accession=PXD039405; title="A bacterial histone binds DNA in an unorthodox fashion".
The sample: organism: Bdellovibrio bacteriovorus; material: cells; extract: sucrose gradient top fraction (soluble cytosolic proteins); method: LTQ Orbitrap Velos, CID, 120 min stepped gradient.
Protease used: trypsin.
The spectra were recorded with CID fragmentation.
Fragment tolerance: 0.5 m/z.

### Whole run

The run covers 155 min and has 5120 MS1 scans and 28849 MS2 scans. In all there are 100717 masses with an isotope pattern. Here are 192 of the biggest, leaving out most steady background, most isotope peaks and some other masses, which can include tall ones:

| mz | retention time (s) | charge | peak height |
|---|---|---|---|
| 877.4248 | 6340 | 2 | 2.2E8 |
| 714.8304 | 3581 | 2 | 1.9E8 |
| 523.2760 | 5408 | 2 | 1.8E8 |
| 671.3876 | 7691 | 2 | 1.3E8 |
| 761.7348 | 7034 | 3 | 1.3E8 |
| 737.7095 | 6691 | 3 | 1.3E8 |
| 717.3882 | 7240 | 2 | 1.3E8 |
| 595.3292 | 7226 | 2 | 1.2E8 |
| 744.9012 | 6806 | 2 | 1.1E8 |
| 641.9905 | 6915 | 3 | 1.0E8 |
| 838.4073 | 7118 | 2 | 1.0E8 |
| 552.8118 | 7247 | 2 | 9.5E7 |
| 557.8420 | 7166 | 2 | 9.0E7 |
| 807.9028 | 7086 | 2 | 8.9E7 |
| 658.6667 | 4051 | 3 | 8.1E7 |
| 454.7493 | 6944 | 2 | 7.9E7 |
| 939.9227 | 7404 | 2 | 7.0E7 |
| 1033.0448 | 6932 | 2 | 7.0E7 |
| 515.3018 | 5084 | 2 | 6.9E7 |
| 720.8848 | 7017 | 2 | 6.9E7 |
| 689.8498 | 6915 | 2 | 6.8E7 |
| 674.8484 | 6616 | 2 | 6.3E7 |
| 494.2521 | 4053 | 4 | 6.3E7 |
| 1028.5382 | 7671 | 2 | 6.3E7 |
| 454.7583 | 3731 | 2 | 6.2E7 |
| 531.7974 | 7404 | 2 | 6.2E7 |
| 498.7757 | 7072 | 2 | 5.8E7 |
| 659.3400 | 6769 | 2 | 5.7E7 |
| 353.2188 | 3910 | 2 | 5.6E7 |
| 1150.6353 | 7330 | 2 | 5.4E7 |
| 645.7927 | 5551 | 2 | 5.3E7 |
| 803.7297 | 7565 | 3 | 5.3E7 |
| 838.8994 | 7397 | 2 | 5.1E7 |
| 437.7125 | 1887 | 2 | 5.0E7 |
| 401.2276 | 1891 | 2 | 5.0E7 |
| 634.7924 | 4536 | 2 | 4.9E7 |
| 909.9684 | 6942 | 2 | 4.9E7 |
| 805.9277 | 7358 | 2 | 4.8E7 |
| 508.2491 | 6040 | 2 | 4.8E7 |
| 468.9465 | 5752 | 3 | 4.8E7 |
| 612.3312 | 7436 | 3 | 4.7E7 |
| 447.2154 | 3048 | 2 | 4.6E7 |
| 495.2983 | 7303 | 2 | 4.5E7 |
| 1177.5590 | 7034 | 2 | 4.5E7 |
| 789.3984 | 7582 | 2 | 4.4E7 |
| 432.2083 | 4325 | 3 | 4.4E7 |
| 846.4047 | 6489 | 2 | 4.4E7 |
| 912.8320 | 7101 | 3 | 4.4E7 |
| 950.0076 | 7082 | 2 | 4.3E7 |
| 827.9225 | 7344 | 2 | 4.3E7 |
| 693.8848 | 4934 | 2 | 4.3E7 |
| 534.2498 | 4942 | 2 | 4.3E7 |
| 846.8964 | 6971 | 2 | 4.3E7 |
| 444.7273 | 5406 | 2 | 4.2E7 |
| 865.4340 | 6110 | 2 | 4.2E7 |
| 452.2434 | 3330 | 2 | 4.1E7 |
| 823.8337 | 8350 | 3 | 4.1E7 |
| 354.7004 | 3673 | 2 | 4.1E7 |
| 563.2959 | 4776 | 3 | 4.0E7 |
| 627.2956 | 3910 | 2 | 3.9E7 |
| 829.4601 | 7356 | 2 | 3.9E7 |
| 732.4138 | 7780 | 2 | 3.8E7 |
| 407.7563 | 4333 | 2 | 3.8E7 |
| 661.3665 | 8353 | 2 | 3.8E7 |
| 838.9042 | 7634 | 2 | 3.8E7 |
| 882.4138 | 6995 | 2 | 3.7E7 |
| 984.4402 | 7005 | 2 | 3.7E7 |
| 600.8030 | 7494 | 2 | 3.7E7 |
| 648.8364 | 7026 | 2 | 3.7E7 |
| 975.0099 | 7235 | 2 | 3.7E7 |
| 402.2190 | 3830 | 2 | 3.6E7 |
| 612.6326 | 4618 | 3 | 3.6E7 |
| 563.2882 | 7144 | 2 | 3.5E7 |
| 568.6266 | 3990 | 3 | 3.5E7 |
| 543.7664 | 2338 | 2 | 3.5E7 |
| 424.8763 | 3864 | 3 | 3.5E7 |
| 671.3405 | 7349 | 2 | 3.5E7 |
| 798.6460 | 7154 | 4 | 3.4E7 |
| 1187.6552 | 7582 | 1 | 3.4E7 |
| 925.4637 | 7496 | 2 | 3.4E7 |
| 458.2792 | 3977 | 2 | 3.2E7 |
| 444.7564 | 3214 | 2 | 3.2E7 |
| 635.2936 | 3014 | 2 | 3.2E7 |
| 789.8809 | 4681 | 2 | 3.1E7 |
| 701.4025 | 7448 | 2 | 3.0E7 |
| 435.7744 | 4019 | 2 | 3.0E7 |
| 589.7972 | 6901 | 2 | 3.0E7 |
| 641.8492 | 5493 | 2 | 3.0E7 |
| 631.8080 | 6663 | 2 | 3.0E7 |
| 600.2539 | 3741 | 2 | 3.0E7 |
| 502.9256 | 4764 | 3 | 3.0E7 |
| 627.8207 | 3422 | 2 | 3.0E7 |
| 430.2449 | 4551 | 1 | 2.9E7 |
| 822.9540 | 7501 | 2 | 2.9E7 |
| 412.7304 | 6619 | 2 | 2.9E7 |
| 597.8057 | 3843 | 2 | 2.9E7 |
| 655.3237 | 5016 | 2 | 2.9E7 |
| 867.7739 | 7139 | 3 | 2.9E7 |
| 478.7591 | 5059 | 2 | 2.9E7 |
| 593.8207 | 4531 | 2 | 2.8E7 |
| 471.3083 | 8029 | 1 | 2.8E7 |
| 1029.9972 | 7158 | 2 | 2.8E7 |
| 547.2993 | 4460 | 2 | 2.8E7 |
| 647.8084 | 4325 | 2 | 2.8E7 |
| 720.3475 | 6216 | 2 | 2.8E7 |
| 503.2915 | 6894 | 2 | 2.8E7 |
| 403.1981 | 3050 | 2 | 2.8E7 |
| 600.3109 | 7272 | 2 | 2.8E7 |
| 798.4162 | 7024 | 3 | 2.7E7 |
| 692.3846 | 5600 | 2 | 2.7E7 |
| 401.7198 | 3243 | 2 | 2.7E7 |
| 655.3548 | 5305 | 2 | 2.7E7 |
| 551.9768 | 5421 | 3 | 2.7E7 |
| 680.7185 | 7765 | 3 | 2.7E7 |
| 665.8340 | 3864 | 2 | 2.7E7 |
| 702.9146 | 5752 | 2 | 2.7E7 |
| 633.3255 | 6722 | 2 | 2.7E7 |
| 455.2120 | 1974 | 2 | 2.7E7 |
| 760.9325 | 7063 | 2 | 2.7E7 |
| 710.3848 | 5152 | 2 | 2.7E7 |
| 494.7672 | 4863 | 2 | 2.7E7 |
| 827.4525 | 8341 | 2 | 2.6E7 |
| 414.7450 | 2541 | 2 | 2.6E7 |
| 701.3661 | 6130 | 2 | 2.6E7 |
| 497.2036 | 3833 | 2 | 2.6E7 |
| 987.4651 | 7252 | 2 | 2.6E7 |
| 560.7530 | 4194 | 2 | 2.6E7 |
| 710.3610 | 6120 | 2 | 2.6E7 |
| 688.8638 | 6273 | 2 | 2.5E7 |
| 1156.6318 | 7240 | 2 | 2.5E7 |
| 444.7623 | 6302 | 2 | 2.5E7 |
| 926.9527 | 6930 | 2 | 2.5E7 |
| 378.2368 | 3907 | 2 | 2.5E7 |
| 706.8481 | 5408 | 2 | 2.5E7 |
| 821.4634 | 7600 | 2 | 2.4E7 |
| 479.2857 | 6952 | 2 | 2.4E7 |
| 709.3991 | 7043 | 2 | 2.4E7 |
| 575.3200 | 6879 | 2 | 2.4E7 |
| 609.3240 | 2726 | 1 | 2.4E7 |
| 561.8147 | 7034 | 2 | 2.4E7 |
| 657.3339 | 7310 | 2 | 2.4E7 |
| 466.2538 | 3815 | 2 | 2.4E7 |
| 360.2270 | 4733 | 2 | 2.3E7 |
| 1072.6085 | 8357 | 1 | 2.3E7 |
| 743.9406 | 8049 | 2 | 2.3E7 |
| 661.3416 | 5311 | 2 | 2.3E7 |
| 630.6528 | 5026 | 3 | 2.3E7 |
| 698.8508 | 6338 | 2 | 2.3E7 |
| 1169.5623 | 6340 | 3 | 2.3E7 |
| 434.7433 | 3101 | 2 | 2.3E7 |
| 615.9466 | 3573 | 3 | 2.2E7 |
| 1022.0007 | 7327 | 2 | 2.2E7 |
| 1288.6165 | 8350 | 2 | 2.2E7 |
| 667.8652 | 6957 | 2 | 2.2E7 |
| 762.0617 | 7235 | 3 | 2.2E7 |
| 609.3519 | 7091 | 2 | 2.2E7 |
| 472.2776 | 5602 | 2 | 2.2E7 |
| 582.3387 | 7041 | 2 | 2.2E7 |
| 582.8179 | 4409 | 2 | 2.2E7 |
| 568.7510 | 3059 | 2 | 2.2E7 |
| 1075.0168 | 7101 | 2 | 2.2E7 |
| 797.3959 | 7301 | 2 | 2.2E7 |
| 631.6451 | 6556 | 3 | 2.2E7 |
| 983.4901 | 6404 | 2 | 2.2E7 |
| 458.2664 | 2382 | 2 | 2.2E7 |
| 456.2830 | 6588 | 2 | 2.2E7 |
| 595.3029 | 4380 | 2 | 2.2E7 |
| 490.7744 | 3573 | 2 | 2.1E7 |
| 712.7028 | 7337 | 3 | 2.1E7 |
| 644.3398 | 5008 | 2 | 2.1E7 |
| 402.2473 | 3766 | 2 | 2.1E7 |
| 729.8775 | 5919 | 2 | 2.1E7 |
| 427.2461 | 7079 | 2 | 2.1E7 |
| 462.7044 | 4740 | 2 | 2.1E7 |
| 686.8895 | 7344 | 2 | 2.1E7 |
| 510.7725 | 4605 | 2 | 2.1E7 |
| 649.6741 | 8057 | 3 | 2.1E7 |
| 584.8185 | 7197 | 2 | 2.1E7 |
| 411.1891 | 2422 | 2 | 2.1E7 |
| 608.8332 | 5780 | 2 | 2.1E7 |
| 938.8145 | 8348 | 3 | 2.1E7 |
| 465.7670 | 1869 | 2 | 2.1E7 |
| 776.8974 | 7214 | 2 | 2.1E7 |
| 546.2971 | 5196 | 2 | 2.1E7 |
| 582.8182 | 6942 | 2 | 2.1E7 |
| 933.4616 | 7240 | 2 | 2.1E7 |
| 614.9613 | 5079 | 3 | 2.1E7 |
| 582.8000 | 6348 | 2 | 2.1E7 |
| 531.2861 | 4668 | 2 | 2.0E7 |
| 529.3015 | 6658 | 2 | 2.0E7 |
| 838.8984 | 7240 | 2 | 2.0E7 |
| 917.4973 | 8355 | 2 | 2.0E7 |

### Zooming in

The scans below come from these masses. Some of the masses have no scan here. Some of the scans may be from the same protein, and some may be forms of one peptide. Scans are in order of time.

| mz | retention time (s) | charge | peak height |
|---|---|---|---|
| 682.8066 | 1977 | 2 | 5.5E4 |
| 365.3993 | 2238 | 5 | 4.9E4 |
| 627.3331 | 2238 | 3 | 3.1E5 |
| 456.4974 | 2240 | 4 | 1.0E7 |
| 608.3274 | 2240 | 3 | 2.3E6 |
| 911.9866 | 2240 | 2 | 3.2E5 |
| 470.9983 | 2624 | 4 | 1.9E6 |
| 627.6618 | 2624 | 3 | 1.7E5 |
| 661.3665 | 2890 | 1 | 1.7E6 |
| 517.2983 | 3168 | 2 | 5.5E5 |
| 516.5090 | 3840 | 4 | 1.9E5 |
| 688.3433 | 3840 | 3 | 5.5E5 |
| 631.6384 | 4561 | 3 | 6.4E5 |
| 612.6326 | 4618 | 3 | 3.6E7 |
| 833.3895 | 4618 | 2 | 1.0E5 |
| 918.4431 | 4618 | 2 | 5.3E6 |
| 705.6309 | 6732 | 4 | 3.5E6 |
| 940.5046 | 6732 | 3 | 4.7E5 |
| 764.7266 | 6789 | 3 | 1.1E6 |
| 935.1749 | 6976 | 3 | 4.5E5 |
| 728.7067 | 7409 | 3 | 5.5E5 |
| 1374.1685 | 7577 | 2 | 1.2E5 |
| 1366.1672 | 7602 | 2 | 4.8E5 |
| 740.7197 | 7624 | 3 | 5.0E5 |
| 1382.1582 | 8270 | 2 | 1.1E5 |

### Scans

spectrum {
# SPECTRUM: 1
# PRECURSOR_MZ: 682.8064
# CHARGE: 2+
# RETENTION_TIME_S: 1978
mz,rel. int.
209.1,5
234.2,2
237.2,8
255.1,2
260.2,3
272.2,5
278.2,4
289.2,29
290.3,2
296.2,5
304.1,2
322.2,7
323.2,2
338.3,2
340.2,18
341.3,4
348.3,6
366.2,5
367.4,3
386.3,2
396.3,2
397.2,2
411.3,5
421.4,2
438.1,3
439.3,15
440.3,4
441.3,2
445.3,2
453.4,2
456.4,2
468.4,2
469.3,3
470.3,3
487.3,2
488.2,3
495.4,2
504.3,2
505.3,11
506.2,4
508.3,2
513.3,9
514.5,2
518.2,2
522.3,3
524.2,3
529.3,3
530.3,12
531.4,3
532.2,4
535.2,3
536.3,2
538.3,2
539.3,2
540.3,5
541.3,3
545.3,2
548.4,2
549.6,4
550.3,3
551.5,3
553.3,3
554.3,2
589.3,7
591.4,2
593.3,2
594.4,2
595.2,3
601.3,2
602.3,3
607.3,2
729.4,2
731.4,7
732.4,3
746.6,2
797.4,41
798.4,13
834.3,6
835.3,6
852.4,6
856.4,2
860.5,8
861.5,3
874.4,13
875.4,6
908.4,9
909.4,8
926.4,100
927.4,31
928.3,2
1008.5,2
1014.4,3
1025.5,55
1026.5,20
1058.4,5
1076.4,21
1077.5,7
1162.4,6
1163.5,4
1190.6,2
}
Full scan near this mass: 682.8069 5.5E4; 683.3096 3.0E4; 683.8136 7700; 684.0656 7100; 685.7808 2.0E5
Ions assigned:
926.4 → y7
1025.5 → y8
797.4 → y6
927.4 → y7 iso1
289.2 → y2
1076.4 → b9
1026.5 → y8 iso1
340.2 → b3
439.3 → b4
798.4 → y6 iso1
505.3 → y4
908.4 → y7-18
513.3 → y8^2
860.5 → b7
731.4 → b6
1077.5 → b9 iso1
322.2 → b3-18
272.2 → y2-17
1058.4 → b9-18
411.3 → a4
440.3 → b4 iso1
506.2 → y4 iso1
861.5 → b7 iso1
488.2 → y4-17
550.3 → b5-18
732.4 → b6 iso1
487.3 → y4-18
1008.5 → y8-17
421.4 → b4-18
1190.6 → b10
Best candidate: TTHVEYETDNR (near certain, 99%)

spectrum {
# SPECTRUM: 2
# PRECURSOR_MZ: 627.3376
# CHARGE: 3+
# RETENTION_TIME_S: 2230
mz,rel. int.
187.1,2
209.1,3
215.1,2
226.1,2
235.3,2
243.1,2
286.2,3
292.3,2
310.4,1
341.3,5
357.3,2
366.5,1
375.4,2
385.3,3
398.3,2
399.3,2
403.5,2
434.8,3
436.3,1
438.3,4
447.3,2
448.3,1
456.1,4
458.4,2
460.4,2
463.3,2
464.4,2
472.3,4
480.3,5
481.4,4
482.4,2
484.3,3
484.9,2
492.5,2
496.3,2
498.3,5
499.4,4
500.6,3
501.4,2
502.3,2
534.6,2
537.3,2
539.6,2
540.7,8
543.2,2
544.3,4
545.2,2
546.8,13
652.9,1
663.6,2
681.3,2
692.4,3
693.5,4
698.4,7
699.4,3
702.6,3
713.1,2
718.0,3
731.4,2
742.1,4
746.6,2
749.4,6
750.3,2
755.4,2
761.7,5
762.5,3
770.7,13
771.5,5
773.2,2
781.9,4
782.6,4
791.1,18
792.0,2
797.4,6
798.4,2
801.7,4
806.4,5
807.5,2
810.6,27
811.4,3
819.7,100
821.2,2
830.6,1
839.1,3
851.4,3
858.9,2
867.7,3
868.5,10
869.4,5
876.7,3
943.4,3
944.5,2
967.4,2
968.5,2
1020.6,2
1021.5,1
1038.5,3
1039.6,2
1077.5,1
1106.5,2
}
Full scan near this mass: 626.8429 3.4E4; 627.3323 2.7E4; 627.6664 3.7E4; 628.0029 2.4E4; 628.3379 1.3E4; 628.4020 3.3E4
Ions assigned:
819.7 → y15^2
810.6 → y15-18^2
546.8 → y15^3
770.7 → b14^2
749.4 → y6
341.3 → y3
806.4 → y7
456.1 → y4
702.6 → y13^2
1020.6 → y9
537.3 → y5-18
731.4 → y6-18
750.3 → y6 iso1
807.5 → y7 iso1
1021.5 → y9 iso1
Best candidate: NKPHVNIGTIGH[Carbamidomethyl]VDHGK (likely, 65%); NKPHVNIGTIGHVDH[Carbamidomethyl]GK (long shot, 10%); NKPHVNIGTIGHVDHGK[Carbamidomethyl] (long shot, 5%); something else (long shot, 20%)

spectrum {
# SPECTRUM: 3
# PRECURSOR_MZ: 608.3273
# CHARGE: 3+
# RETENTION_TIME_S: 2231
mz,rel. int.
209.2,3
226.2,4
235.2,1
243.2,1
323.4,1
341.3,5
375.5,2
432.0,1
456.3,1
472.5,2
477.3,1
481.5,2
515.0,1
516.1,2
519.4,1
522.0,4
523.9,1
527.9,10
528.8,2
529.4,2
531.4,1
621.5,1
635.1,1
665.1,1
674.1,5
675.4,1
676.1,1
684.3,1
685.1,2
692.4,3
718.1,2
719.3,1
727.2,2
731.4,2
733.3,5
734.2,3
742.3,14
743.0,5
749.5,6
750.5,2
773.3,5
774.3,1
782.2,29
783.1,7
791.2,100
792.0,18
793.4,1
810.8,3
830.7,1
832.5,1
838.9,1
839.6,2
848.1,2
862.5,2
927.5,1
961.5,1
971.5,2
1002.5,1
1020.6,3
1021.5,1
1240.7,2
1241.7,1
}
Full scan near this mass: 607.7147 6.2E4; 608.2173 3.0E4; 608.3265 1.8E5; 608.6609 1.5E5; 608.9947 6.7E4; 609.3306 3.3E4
Ions assigned:
791.2 → y15^2
782.2 → y15-18^2
742.3 → b14^2 or y14^2
527.9 → y15^3
749.5 → y7
341.3 → y3
674.1 → y13^2
226.2 → b2-17
692.4 → y6
810.8 → b15^2
1020.6 → y10
750.5 → y7 iso1
1021.5 → y10 iso1
Best candidate: NKPHVNIGTIGHVDHGK (near certain, 99%)

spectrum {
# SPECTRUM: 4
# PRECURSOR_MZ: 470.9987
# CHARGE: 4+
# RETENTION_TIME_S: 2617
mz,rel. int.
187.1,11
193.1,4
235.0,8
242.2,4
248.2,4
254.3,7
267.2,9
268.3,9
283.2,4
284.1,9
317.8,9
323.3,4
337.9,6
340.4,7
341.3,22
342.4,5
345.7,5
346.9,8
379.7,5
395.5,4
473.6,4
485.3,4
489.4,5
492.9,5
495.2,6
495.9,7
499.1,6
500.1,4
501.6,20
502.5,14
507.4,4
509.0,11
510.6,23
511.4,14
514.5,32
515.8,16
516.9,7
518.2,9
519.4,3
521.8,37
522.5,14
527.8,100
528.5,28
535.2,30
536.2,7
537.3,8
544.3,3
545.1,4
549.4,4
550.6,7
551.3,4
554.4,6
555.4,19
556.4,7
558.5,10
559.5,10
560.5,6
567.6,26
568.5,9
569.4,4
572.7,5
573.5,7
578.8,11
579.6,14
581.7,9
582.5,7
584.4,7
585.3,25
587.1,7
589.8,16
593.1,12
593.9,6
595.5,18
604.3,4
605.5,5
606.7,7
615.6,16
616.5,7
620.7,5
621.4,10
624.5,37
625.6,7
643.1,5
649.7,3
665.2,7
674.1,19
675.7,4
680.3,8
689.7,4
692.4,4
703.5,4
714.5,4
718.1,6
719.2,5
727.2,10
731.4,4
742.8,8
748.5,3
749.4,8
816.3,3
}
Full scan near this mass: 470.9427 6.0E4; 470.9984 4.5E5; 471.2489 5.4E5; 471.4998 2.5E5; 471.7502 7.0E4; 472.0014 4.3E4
Relative to scan 3, this peptide measures about 58.01 Da heavier. Shared peaks include that scan's y3, y6, y7, y13^2 and y15^3.
Ions assigned:
527.8 → y15^3
521.8 → y15-18^3
624.5 → y12^2
514.5 → b14^3
535.2 → b4
567.6 → y11^2
510.6 → b9^2 or y10^2
341.3 → y3
555.4 → y5
674.1 → y13^2
595.5 → b11^2
187.1 → y2-17
284.1 → b2-17
518.2 → b4-17
317.8 → b5^2
268.3 → b4^2
537.3 → y5-18
749.4 → y7
556.4 → y5 iso1
536.2 → b4 iso1
692.4 → y6
748.5 → b6
519.4 → b4-17 iso1
Best candidate: NK[Carboxymethyl]PHVNIGTIGHVDHGK (likely, 70%); something else (long shot, 30%)

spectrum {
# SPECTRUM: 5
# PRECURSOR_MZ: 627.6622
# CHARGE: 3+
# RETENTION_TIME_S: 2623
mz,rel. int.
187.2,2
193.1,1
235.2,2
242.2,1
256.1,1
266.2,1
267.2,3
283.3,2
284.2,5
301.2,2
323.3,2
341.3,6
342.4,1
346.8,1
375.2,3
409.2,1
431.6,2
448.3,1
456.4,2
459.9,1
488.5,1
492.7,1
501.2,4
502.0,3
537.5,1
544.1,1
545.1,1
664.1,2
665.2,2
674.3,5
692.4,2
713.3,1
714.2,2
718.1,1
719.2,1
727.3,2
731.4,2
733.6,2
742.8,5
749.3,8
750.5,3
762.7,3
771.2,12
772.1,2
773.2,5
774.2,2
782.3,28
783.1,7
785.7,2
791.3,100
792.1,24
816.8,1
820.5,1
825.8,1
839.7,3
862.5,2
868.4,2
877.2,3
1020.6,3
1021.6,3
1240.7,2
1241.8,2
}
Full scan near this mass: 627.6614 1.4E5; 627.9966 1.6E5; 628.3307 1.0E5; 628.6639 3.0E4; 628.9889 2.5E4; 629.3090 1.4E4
Against scan 3, the neutral mass is about 58.00 Da heavier. Shared peaks include that scan's y3, y6, y7, y10 and y15^2. Moved by the same mass, divided by the ion's charge: scan 3's b15^2 to 839.7.
Ions assigned:
791.3 → y15^2
782.3 → y15-18^2
771.2 → b14^2
749.3 → y7
341.3 → y3
742.8 → y14^2
284.2 → b2-17
839.7 → b15^2
1020.6 → y10
1021.6 → y10 iso1
301.2 → b2
868.4 → b16^2
692.4 → y6
664.1 → b12^2
Best candidate: NK[Carboxymethyl]PHVNIGTIGHVDHGK (likely, 75%); something else (long shot, 25%)

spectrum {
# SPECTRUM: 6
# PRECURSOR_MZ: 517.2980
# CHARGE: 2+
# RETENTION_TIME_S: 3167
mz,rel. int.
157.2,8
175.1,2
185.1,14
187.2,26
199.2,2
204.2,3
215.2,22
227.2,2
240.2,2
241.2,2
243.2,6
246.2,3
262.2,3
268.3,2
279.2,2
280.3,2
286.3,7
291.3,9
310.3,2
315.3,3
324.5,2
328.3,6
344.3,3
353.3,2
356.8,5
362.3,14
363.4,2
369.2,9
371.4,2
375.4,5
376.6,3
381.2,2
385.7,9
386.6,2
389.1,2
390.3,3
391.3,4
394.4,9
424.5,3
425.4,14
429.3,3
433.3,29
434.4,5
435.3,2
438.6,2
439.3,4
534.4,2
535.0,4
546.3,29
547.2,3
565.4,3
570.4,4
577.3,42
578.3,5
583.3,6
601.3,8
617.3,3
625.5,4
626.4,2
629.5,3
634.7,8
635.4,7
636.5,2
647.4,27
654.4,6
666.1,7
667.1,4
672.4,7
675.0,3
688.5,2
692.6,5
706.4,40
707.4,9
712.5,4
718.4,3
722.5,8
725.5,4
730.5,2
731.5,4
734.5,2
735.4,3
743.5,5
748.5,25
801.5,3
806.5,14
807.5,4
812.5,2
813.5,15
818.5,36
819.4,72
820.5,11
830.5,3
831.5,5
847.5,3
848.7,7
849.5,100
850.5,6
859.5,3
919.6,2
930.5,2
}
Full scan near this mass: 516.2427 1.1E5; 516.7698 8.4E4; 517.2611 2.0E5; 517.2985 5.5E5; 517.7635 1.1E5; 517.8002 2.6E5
Ions assigned:
849.5 → y9
433.3 → y5
546.3 → y6
647.4 → y7
187.2 → y2-17
748.5 → y8
185.1 → b2
425.4 → y9^2
362.3 → y4
369.2 → b4-18
291.3 → y3
157.2 → a2
601.3 → b6
672.4 → b7
286.3 → b3
654.4 → b7-18
850.5 → y9 iso1
743.5 → b8
831.5 → y9-18
434.4 → y5 iso1
731.5 → y8-17
725.5 → b8-18
830.5 → b9
547.2 → y6 iso1
344.3 → y4-18
204.2 → y2
268.3 → b3-18
812.5 → b9-18
363.4 → y4 iso1
Best candidate: AITTTLAASGK (near certain, 99%)

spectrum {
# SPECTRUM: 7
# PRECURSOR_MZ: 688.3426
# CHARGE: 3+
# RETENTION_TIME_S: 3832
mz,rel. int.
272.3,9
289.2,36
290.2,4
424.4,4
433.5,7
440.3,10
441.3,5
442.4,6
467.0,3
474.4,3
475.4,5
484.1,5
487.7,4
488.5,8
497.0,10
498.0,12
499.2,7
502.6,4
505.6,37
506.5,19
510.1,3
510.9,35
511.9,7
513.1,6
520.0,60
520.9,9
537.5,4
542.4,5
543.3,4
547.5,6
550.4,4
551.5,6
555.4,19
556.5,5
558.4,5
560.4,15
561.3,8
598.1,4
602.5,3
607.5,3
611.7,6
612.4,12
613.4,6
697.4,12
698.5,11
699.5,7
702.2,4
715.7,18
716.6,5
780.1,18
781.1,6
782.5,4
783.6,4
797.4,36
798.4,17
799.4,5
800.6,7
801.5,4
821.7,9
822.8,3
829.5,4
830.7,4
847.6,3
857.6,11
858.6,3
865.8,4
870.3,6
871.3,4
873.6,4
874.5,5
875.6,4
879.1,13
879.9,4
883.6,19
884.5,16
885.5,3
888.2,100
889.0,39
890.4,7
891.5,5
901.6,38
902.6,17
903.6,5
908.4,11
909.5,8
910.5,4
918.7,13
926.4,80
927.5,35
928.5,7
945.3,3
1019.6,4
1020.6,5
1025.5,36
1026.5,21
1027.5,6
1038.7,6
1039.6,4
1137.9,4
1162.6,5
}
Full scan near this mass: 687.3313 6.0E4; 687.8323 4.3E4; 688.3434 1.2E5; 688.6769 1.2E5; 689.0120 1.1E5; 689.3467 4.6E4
Against scan 1, the neutral mass is about 698.41 Da heavier. The peaks in common include scan 1's y2, y6, y7 and y8. Moved by the same mass: that scan's b3 to 1038.7 (b10 here).
Ions assigned:
888.2 → b16^2
926.4 → y7
520.0 → b10^2
901.6 → b9
797.4 → y6
289.2 → y2
1025.5 → y8
510.9 → b10-18^2
927.5 → y7 iso1
1026.5 → y8 iso1
883.6 → b9-18
780.1 → b14^2
715.7 → b13^2
902.6 → b9 iso1
798.4 → y6 iso1
560.4 → b11-18^2
879.1 → b16-18^2
918.7 → y16^2
612.4 → b6
908.4 → y7-18
821.7 → b15-18^2
272.3 → y2-17
909.5 → y7-18 iso1
800.6 → b8
1038.7 → b10
613.4 → b6 iso1
1162.6 → y9
1020.6 → b10-18
801.5 → b8 iso1
1039.6 → b10 iso1
782.5 → b8-18
Best candidate: ARGITISTTHVEYETDNR (near certain, 99%)

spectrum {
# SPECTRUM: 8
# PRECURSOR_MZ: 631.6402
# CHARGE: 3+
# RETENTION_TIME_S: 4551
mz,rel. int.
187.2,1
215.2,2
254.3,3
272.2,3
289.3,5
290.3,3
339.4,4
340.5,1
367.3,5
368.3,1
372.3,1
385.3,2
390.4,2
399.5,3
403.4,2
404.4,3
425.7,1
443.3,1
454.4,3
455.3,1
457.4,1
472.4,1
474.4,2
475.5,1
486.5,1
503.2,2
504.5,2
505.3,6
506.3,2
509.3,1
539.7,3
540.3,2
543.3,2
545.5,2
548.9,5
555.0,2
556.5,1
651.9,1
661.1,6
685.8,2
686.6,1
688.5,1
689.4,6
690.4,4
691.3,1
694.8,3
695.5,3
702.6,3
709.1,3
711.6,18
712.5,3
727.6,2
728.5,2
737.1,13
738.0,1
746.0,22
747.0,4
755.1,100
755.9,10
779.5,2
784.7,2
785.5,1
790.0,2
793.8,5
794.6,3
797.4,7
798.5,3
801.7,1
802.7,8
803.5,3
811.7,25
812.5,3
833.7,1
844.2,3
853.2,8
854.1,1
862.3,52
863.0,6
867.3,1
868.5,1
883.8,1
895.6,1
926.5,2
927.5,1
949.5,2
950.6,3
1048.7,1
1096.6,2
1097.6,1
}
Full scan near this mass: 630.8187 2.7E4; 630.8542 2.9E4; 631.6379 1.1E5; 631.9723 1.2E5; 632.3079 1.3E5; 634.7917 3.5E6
Ions assigned: no assignments
Best candidate: unknown

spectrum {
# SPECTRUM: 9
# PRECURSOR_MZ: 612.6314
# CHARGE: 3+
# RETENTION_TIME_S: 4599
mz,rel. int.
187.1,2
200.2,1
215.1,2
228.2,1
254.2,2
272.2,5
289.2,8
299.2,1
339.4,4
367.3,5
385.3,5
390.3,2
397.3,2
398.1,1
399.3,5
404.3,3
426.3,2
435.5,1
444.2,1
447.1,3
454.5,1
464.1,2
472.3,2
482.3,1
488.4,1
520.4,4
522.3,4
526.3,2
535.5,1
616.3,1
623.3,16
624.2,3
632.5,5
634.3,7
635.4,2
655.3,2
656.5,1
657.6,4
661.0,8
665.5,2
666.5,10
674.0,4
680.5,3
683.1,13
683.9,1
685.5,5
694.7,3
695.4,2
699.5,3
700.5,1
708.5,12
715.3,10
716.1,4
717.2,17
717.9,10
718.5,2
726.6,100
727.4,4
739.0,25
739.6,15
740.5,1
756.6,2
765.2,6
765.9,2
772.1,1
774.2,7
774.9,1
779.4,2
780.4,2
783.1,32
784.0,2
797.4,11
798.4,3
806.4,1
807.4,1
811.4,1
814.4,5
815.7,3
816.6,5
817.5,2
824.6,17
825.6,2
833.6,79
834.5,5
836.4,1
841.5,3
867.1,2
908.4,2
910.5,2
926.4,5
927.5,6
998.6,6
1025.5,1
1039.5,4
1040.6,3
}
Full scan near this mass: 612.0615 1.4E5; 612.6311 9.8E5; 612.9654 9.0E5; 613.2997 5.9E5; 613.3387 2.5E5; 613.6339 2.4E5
Relative to scan 7, the neutral mass is about 227.13 Da lighter. Recurring here: scan 7's y2, y6 and y7. Shifted by that mass, divided by the ion's charge: scan 7's b6 to 385.3 (b4 here), b14^2 to 666.5 (b12^2 here).
Ions assigned:
726.6 → y12^2
833.6 → y14^2
783.1 → y13^2
824.6 → y14-18^2
717.2 → b13^2
623.3 → y10-18^2
683.1 → y11^2
797.4 → y6
666.5 → b12^2
289.2 → y2
634.3 → y5
367.3 → b4-18
385.3 → b4
632.5 → y10^2
926.4 → y7
1039.5 → b10
520.4 → b10^2
798.4 → y6 iso1
404.3 → y3
1040.6 → b10 iso1
779.4 → y6-18
254.2 → b3-18
635.4 → y5 iso1
Best candidate: GITISTTHVEYETDNR (near certain, 99%)

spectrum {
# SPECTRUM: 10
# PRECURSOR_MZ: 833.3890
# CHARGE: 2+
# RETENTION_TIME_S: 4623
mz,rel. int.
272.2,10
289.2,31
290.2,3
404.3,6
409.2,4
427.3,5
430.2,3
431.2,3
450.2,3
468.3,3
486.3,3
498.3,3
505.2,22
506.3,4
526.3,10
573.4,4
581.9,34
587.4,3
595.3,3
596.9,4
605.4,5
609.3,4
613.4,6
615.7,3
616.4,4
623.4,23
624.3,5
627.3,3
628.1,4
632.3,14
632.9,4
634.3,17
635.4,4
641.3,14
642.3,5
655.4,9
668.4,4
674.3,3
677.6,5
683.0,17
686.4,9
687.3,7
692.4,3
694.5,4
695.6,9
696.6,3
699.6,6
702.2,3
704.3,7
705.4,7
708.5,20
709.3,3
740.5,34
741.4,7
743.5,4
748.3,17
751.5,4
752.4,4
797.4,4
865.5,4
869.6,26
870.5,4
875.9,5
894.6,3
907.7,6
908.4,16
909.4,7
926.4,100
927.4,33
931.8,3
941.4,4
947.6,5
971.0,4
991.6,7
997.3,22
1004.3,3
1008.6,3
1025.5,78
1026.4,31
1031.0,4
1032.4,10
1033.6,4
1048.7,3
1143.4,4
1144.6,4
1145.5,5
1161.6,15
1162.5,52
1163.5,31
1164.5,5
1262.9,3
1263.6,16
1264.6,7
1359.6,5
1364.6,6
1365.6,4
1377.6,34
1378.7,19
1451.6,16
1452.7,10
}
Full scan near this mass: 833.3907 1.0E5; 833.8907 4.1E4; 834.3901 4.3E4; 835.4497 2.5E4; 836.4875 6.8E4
Relative to scan 9, the neutral mass is about 170.11 Da lighter. The two peak together, so the shorter may have broken off the longer in the ion source. Shared peaks include scan 9's y2, y3, y5, y6, y7 and y11^2. Moved by the same mass: that scan's b10 to 869.6 (b8 here).
Ions assigned:
926.4 → y7
1025.5 → y8
1162.5 → y9
1377.6 → b12
740.5 → b7
581.9 → y9^2
927.4 → y7 iso1
289.2 → y2
1026.4 → y8 iso1
1163.5 → y9 iso1
869.6 → b8
623.4 → b6-18 or y10-18^2
505.2 → y4
1378.7 → b12 iso1
634.3 → y5
683.0 → y11^2
1451.6 → y12
1263.6 → y10
908.4 → y7-18
1161.6 → b10
641.3 → b6
632.3 → y10^2 or b11^2
1452.7 → y12 iso1
272.2 → y2-17
1032.4 → b9
741.4 → b7 iso1
1264.6 → y10 iso1
404.3 → y3
613.4 → a6
1364.6 → y11
1359.6 → b12-18
1145.5 → y9-17
642.3 → b6 iso1
506.3 → y4 iso1
1365.6 → y11 iso1
870.5 → b8 iso1
616.4 → y5-18
635.4 → y5 iso1
797.4 → y6
1033.6 → b9 iso1
486.3 → b5-18
Best candidate: TISTTHVEYETDNR (near certain, 99%)

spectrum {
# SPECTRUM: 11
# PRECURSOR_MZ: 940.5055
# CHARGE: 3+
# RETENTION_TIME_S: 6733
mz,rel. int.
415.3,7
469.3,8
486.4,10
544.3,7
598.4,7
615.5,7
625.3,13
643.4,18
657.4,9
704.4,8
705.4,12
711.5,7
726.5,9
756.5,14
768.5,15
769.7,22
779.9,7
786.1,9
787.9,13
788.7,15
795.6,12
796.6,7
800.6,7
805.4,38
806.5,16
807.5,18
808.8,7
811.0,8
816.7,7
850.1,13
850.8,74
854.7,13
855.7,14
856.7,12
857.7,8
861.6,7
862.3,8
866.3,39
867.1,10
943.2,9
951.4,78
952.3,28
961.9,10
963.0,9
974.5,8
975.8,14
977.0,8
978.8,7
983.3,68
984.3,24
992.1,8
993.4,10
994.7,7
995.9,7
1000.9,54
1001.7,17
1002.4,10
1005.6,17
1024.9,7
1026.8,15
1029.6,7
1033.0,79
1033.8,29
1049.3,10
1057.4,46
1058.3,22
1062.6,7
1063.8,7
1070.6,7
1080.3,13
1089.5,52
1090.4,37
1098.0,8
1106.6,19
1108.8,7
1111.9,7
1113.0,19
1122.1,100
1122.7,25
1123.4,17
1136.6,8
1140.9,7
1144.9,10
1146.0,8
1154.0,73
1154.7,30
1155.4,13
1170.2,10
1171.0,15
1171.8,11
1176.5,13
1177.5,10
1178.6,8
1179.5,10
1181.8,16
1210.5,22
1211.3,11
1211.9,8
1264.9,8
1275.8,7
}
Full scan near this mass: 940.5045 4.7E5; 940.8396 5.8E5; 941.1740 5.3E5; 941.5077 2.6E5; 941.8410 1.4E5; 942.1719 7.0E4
Ions assigned:
1033.0 → y18^2
1154.0 → y20^2
1089.5 → y19^2
1210.5 → y21^2
643.4 → b6
1026.8 → b19^2
768.5 → y6
756.5 → b7
625.3 → b6-18
1176.5 → b22^2
469.3 → y3
1111.9 → b21^2
711.5 → y5
Best candidate: VGDEIEIIGIRPTQKTTVTGIEM[Oxidation]FR (very likely, 90%)

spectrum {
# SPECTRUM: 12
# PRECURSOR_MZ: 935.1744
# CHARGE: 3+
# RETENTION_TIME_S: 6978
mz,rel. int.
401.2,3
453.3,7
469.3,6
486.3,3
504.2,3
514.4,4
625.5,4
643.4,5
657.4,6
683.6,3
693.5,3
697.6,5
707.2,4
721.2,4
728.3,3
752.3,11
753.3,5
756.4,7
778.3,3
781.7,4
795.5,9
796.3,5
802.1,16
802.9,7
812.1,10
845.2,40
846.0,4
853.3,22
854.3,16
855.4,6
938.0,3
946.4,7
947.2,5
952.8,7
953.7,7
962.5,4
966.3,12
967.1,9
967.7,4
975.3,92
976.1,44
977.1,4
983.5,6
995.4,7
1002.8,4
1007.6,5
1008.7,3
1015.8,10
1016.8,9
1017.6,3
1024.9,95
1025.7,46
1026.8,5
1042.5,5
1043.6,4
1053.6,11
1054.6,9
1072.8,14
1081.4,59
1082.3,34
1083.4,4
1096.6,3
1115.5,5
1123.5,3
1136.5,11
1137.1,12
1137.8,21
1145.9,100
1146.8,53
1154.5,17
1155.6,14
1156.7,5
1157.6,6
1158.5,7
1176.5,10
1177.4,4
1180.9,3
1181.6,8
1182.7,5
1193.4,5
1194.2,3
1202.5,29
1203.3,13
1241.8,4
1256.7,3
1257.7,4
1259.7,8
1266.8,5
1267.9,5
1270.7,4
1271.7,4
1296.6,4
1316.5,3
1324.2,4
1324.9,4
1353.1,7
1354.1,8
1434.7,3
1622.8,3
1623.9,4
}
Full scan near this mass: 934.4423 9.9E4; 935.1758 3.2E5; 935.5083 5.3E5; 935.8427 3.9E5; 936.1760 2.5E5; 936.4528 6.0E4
Relative to scan 11, this peptide measures about 15.99 Da lighter. Recurring here: scan 11's b6 and b22^2. Moved by the same mass, divided by the ion's charge: that scan's y6 to 752.3, y18^2 to 1024.9, y19^2 to 1081.4, y20^2 to 1145.9, y21^2 to 1202.5.
Ions assigned:
1145.9 → y20^2
1024.9 → y18^2
1081.4 → y19^2
845.2 → y22^3
1202.5 → y21^2
853.3 → y7
1154.5 → y10
802.1 → y21^3
854.3 → y7 iso1
1155.6 → y10 iso1
752.3 → y6
1053.6 → y9
1136.5 → y10-18 or y20-18^2
1176.5 → b22^2
1015.8 → y18-18^2 or y18-17^2
967.1 → b18-18^2
1054.6 → y9 iso1
1266.8 → y22^2
753.3 → y6 iso1
643.4 → b6
514.4 → b5
1324.2 → y23^2
1241.8 → b23^2
401.2 → b4
Best candidate: VGDEIEIIGIRPTQKTTVTGIEMFR (near certain, 99%)

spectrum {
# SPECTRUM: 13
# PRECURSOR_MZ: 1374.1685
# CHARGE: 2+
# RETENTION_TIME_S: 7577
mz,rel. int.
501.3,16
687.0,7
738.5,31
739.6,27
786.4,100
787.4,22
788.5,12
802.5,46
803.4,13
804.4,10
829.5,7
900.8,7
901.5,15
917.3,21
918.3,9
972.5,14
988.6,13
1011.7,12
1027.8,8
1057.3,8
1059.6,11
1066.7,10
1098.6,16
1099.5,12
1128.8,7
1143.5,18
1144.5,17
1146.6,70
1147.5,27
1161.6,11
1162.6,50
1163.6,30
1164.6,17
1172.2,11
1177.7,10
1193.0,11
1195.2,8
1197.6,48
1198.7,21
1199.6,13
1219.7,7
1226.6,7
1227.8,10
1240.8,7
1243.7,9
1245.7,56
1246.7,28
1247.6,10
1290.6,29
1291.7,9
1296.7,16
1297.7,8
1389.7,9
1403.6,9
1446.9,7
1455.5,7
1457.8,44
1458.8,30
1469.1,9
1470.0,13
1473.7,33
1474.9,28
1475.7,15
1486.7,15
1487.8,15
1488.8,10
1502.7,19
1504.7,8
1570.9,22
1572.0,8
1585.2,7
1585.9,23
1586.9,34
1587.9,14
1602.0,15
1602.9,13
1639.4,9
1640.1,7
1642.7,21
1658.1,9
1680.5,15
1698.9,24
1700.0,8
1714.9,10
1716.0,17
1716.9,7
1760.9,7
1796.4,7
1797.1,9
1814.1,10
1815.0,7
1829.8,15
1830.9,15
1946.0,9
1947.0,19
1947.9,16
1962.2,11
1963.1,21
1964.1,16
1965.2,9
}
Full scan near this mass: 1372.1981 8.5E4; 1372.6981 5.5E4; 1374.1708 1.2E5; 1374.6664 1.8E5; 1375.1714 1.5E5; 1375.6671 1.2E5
Ions assigned:
786.4 → y7
1146.6 → y11
1245.7 → y12
1457.8 → y14
1458.8 → y14 iso1
1290.6 → b13
1246.7 → y12 iso1
1147.5 → y11 iso1
1698.9 → y17
1570.9 → y15
787.4 → b8
1502.7 → b15
501.3 → y4
1829.8 → b19-17
1830.9 → b19-17 iso1
901.5 → y8
1602.0 → b16
972.5 → y9
1602.9 → b16 iso1
788.5 → b8 iso1
1059.6 → y10
1403.6 → b14
1291.7 → b13 iso1
1572.0 → y15 iso1
1700.0 → y17 iso1
1195.2 → y24^2
Best candidate: NMITGAAQM[Oxidation]DGAILVVSSADGPMPQTR (likely, 80%); NM[Oxidation]ITGAAQMDGAILVVSSADGPMPQTR (long shot, 15%)

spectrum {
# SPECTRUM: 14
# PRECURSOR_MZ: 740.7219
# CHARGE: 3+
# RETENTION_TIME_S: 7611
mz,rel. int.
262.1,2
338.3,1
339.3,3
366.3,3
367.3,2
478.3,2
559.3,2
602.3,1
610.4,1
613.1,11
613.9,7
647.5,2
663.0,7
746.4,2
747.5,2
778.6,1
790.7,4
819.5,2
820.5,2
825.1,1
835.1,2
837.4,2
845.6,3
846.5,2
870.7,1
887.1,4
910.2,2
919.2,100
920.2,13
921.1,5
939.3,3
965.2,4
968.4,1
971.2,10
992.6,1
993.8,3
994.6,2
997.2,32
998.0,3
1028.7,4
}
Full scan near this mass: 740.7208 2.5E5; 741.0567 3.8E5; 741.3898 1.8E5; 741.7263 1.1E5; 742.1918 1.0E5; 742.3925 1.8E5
Ions assigned:
919.2 → y16^2
997.2 → y18^2
613.1 → y16^3
971.2 → b18-18^2
1028.7 → b19-18^2
790.7 → b15-18^2
845.6 → b9-18
366.3 → b4-18
746.4 → b8-18
846.5 → b9-18 iso1
Best candidate: QVGVPALVVFMNKVDM[Oxidation]VDDK (very likely, 85%); QVGVPALVVFM[Oxidation]NKVDMVDDK (long shot, 5%)

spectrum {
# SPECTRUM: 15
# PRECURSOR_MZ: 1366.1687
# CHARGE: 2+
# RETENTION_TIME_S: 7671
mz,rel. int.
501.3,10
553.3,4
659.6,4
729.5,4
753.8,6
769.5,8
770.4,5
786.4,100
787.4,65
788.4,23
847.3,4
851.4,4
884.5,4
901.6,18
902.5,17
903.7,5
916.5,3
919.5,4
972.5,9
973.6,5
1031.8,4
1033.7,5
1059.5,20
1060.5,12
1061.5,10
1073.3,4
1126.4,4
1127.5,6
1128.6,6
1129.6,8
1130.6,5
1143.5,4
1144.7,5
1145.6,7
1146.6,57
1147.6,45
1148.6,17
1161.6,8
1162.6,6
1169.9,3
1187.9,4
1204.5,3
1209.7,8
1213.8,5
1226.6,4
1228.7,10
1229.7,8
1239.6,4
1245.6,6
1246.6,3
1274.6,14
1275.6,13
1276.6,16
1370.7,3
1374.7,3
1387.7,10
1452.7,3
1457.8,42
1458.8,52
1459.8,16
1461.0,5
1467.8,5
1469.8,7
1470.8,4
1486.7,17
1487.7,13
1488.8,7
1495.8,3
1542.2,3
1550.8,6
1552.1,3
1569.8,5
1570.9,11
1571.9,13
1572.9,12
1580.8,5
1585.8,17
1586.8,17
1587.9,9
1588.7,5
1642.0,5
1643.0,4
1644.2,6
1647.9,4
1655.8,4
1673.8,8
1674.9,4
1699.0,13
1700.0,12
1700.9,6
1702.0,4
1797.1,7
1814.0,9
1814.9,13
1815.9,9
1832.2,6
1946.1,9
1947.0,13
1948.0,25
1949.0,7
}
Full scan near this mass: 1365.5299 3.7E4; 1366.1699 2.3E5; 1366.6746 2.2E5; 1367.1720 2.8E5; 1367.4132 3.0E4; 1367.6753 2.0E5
Ions assigned:
786.4 → y7
1146.6 → y11
1458.8 → a15
1147.6 → y11 iso1
1457.8 → y14
1059.5 → y10
901.6 → y8 or b9-17
1486.7 → b15
1586.8 → b16 iso1
1585.8 → b16
1274.6 → b13
1275.6 → b13 iso1
1947.0 → b20 iso1
1699.0 → y17
1487.7 → b15 iso1
1700.0 → y17 iso1
1060.5 → y10 iso1
1570.9 → y15
501.3 → y4
1387.7 → b14
972.5 → y9
1814.0 → y18
1946.1 → b20
1161.6 → b12
769.5 → b8-18 or y7-17
1129.6 → y11-17
1469.8 → b15-17
1245.6 → y12
1162.6 → b12 iso1
1642.0 → y16
1130.6 → y11-17 iso1
973.6 → y9 iso1
1655.8 → b17-17
1643.0 → y16 iso1
884.5 → y8-17
1470.8 → b15-17 iso1
1143.5 → b12-18
1370.7 → b14-17
Best candidate: NMITGAAQMDGAILVVSSADGPMPQTR (near certain, 99%)

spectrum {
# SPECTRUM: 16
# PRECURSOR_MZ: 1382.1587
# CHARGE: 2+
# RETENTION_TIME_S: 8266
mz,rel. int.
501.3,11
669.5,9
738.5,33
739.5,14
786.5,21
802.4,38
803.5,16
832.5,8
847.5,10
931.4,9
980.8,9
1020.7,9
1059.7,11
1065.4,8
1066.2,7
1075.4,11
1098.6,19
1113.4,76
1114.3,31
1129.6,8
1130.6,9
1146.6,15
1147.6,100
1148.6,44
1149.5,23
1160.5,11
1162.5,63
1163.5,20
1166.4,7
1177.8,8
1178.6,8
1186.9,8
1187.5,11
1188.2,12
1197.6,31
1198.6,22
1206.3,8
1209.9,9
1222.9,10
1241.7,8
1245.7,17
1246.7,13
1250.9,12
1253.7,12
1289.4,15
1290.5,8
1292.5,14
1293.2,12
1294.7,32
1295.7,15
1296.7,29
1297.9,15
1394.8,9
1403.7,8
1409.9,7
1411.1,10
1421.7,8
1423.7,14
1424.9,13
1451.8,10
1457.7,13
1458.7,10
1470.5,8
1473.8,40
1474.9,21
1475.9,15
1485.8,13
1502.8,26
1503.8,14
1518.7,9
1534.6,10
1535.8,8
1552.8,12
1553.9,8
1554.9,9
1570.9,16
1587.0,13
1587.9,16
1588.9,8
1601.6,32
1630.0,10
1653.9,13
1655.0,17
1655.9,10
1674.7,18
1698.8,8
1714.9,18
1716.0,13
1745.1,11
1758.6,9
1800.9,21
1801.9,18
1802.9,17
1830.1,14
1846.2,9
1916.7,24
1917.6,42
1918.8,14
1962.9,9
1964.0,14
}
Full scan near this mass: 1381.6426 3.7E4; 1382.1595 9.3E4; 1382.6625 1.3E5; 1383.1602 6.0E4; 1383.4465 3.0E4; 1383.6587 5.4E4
Ions assigned:
1162.5 → y11
1473.8 → y14
802.4 → y7
1601.6 → b16
1502.8 → b15
786.5 → b8-17
1474.9 → y14 iso1
1163.5 → y11 iso1
1714.9 → y17
1503.8 → b15 iso1
1830.1 → y18
1485.8 → b15-17
1716.0 → y17 iso1
501.3 → y4
1160.5 → b12-17
1075.4 → y10
1403.7 → b14
Best candidate: NM[Oxidation]ITGAAQMDGAILVVSSADGPM[Oxidation]PQTR (likely, 75%); NMITGAAQM[Oxidation]DGAILVVSSADGPM[Oxidation]PQTR (long shot, 15%)

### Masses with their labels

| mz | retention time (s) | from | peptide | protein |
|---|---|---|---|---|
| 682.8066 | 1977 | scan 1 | TTHVEYETDNR | tuf |
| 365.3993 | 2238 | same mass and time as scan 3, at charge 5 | NKPHVNIGTIGHVDHGK | tuf |
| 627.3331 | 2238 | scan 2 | NKPHVNIGTIGH[Carbamidomethyl]VDHGK (site uncertain) | tuf |
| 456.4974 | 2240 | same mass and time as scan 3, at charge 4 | NKPHVNIGTIGHVDHGK | tuf |
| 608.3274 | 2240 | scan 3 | NKPHVNIGTIGHVDHGK | tuf |
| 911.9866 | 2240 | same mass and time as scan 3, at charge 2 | NKPHVNIGTIGHVDHGK | tuf |
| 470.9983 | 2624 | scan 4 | NK[Carboxymethyl]PHVNIGTIGHVDHGK (uncertain) | tuf, if the peptide is right |
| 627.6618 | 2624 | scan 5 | NK[Carboxymethyl]PHVNIGTIGHVDHGK (uncertain) | tuf, if the peptide is right |
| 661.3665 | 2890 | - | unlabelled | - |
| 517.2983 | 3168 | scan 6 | AITTTLAASGK | tuf |
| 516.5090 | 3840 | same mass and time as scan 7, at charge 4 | ARGITISTTHVEYETDNR | tuf |
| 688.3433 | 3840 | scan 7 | ARGITISTTHVEYETDNR | tuf |
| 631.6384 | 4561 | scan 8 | unlabelled | - |
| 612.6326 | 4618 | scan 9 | GITISTTHVEYETDNR | tuf |
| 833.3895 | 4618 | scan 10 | TISTTHVEYETDNR | tuf |
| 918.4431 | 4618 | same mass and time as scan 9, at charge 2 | GITISTTHVEYETDNR | tuf |
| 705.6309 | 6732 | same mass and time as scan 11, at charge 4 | VGDEIEIIGIRPTQKTTVTGIEM[Oxidation]FR | a variant or close relative of tuf |
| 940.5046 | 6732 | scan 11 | VGDEIEIIGIRPTQKTTVTGIEM[Oxidation]FR | a variant or close relative of tuf |
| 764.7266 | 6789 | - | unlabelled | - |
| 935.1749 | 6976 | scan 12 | VGDEIEIIGIRPTQKTTVTGIEMFR | a variant or close relative of tuf |
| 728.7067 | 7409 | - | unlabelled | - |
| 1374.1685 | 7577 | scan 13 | NMITGAAQM[Oxidation]DGAILVVSSADGPMPQTR (site uncertain) | tuf |
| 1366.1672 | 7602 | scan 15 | NMITGAAQMDGAILVVSSADGPMPQTR | tuf |
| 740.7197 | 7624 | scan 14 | QVGVPALVVFMNKVDM[Oxidation]VDDK (site uncertain) | tuf |
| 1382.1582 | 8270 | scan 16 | NM[Oxidation]ITGAAQMDGAILVVSSADGPM[Oxidation]PQTR (site uncertain) | tuf |

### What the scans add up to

- Scans 1, 2, 3, 6, 7, 9, 10, 11, 12, 13, 14, 15 and 16: 9 peptides of Elongation factor Tu (tuf, Q6MJ00) or of its close relatives. Scans 4 and 5 may belong here too.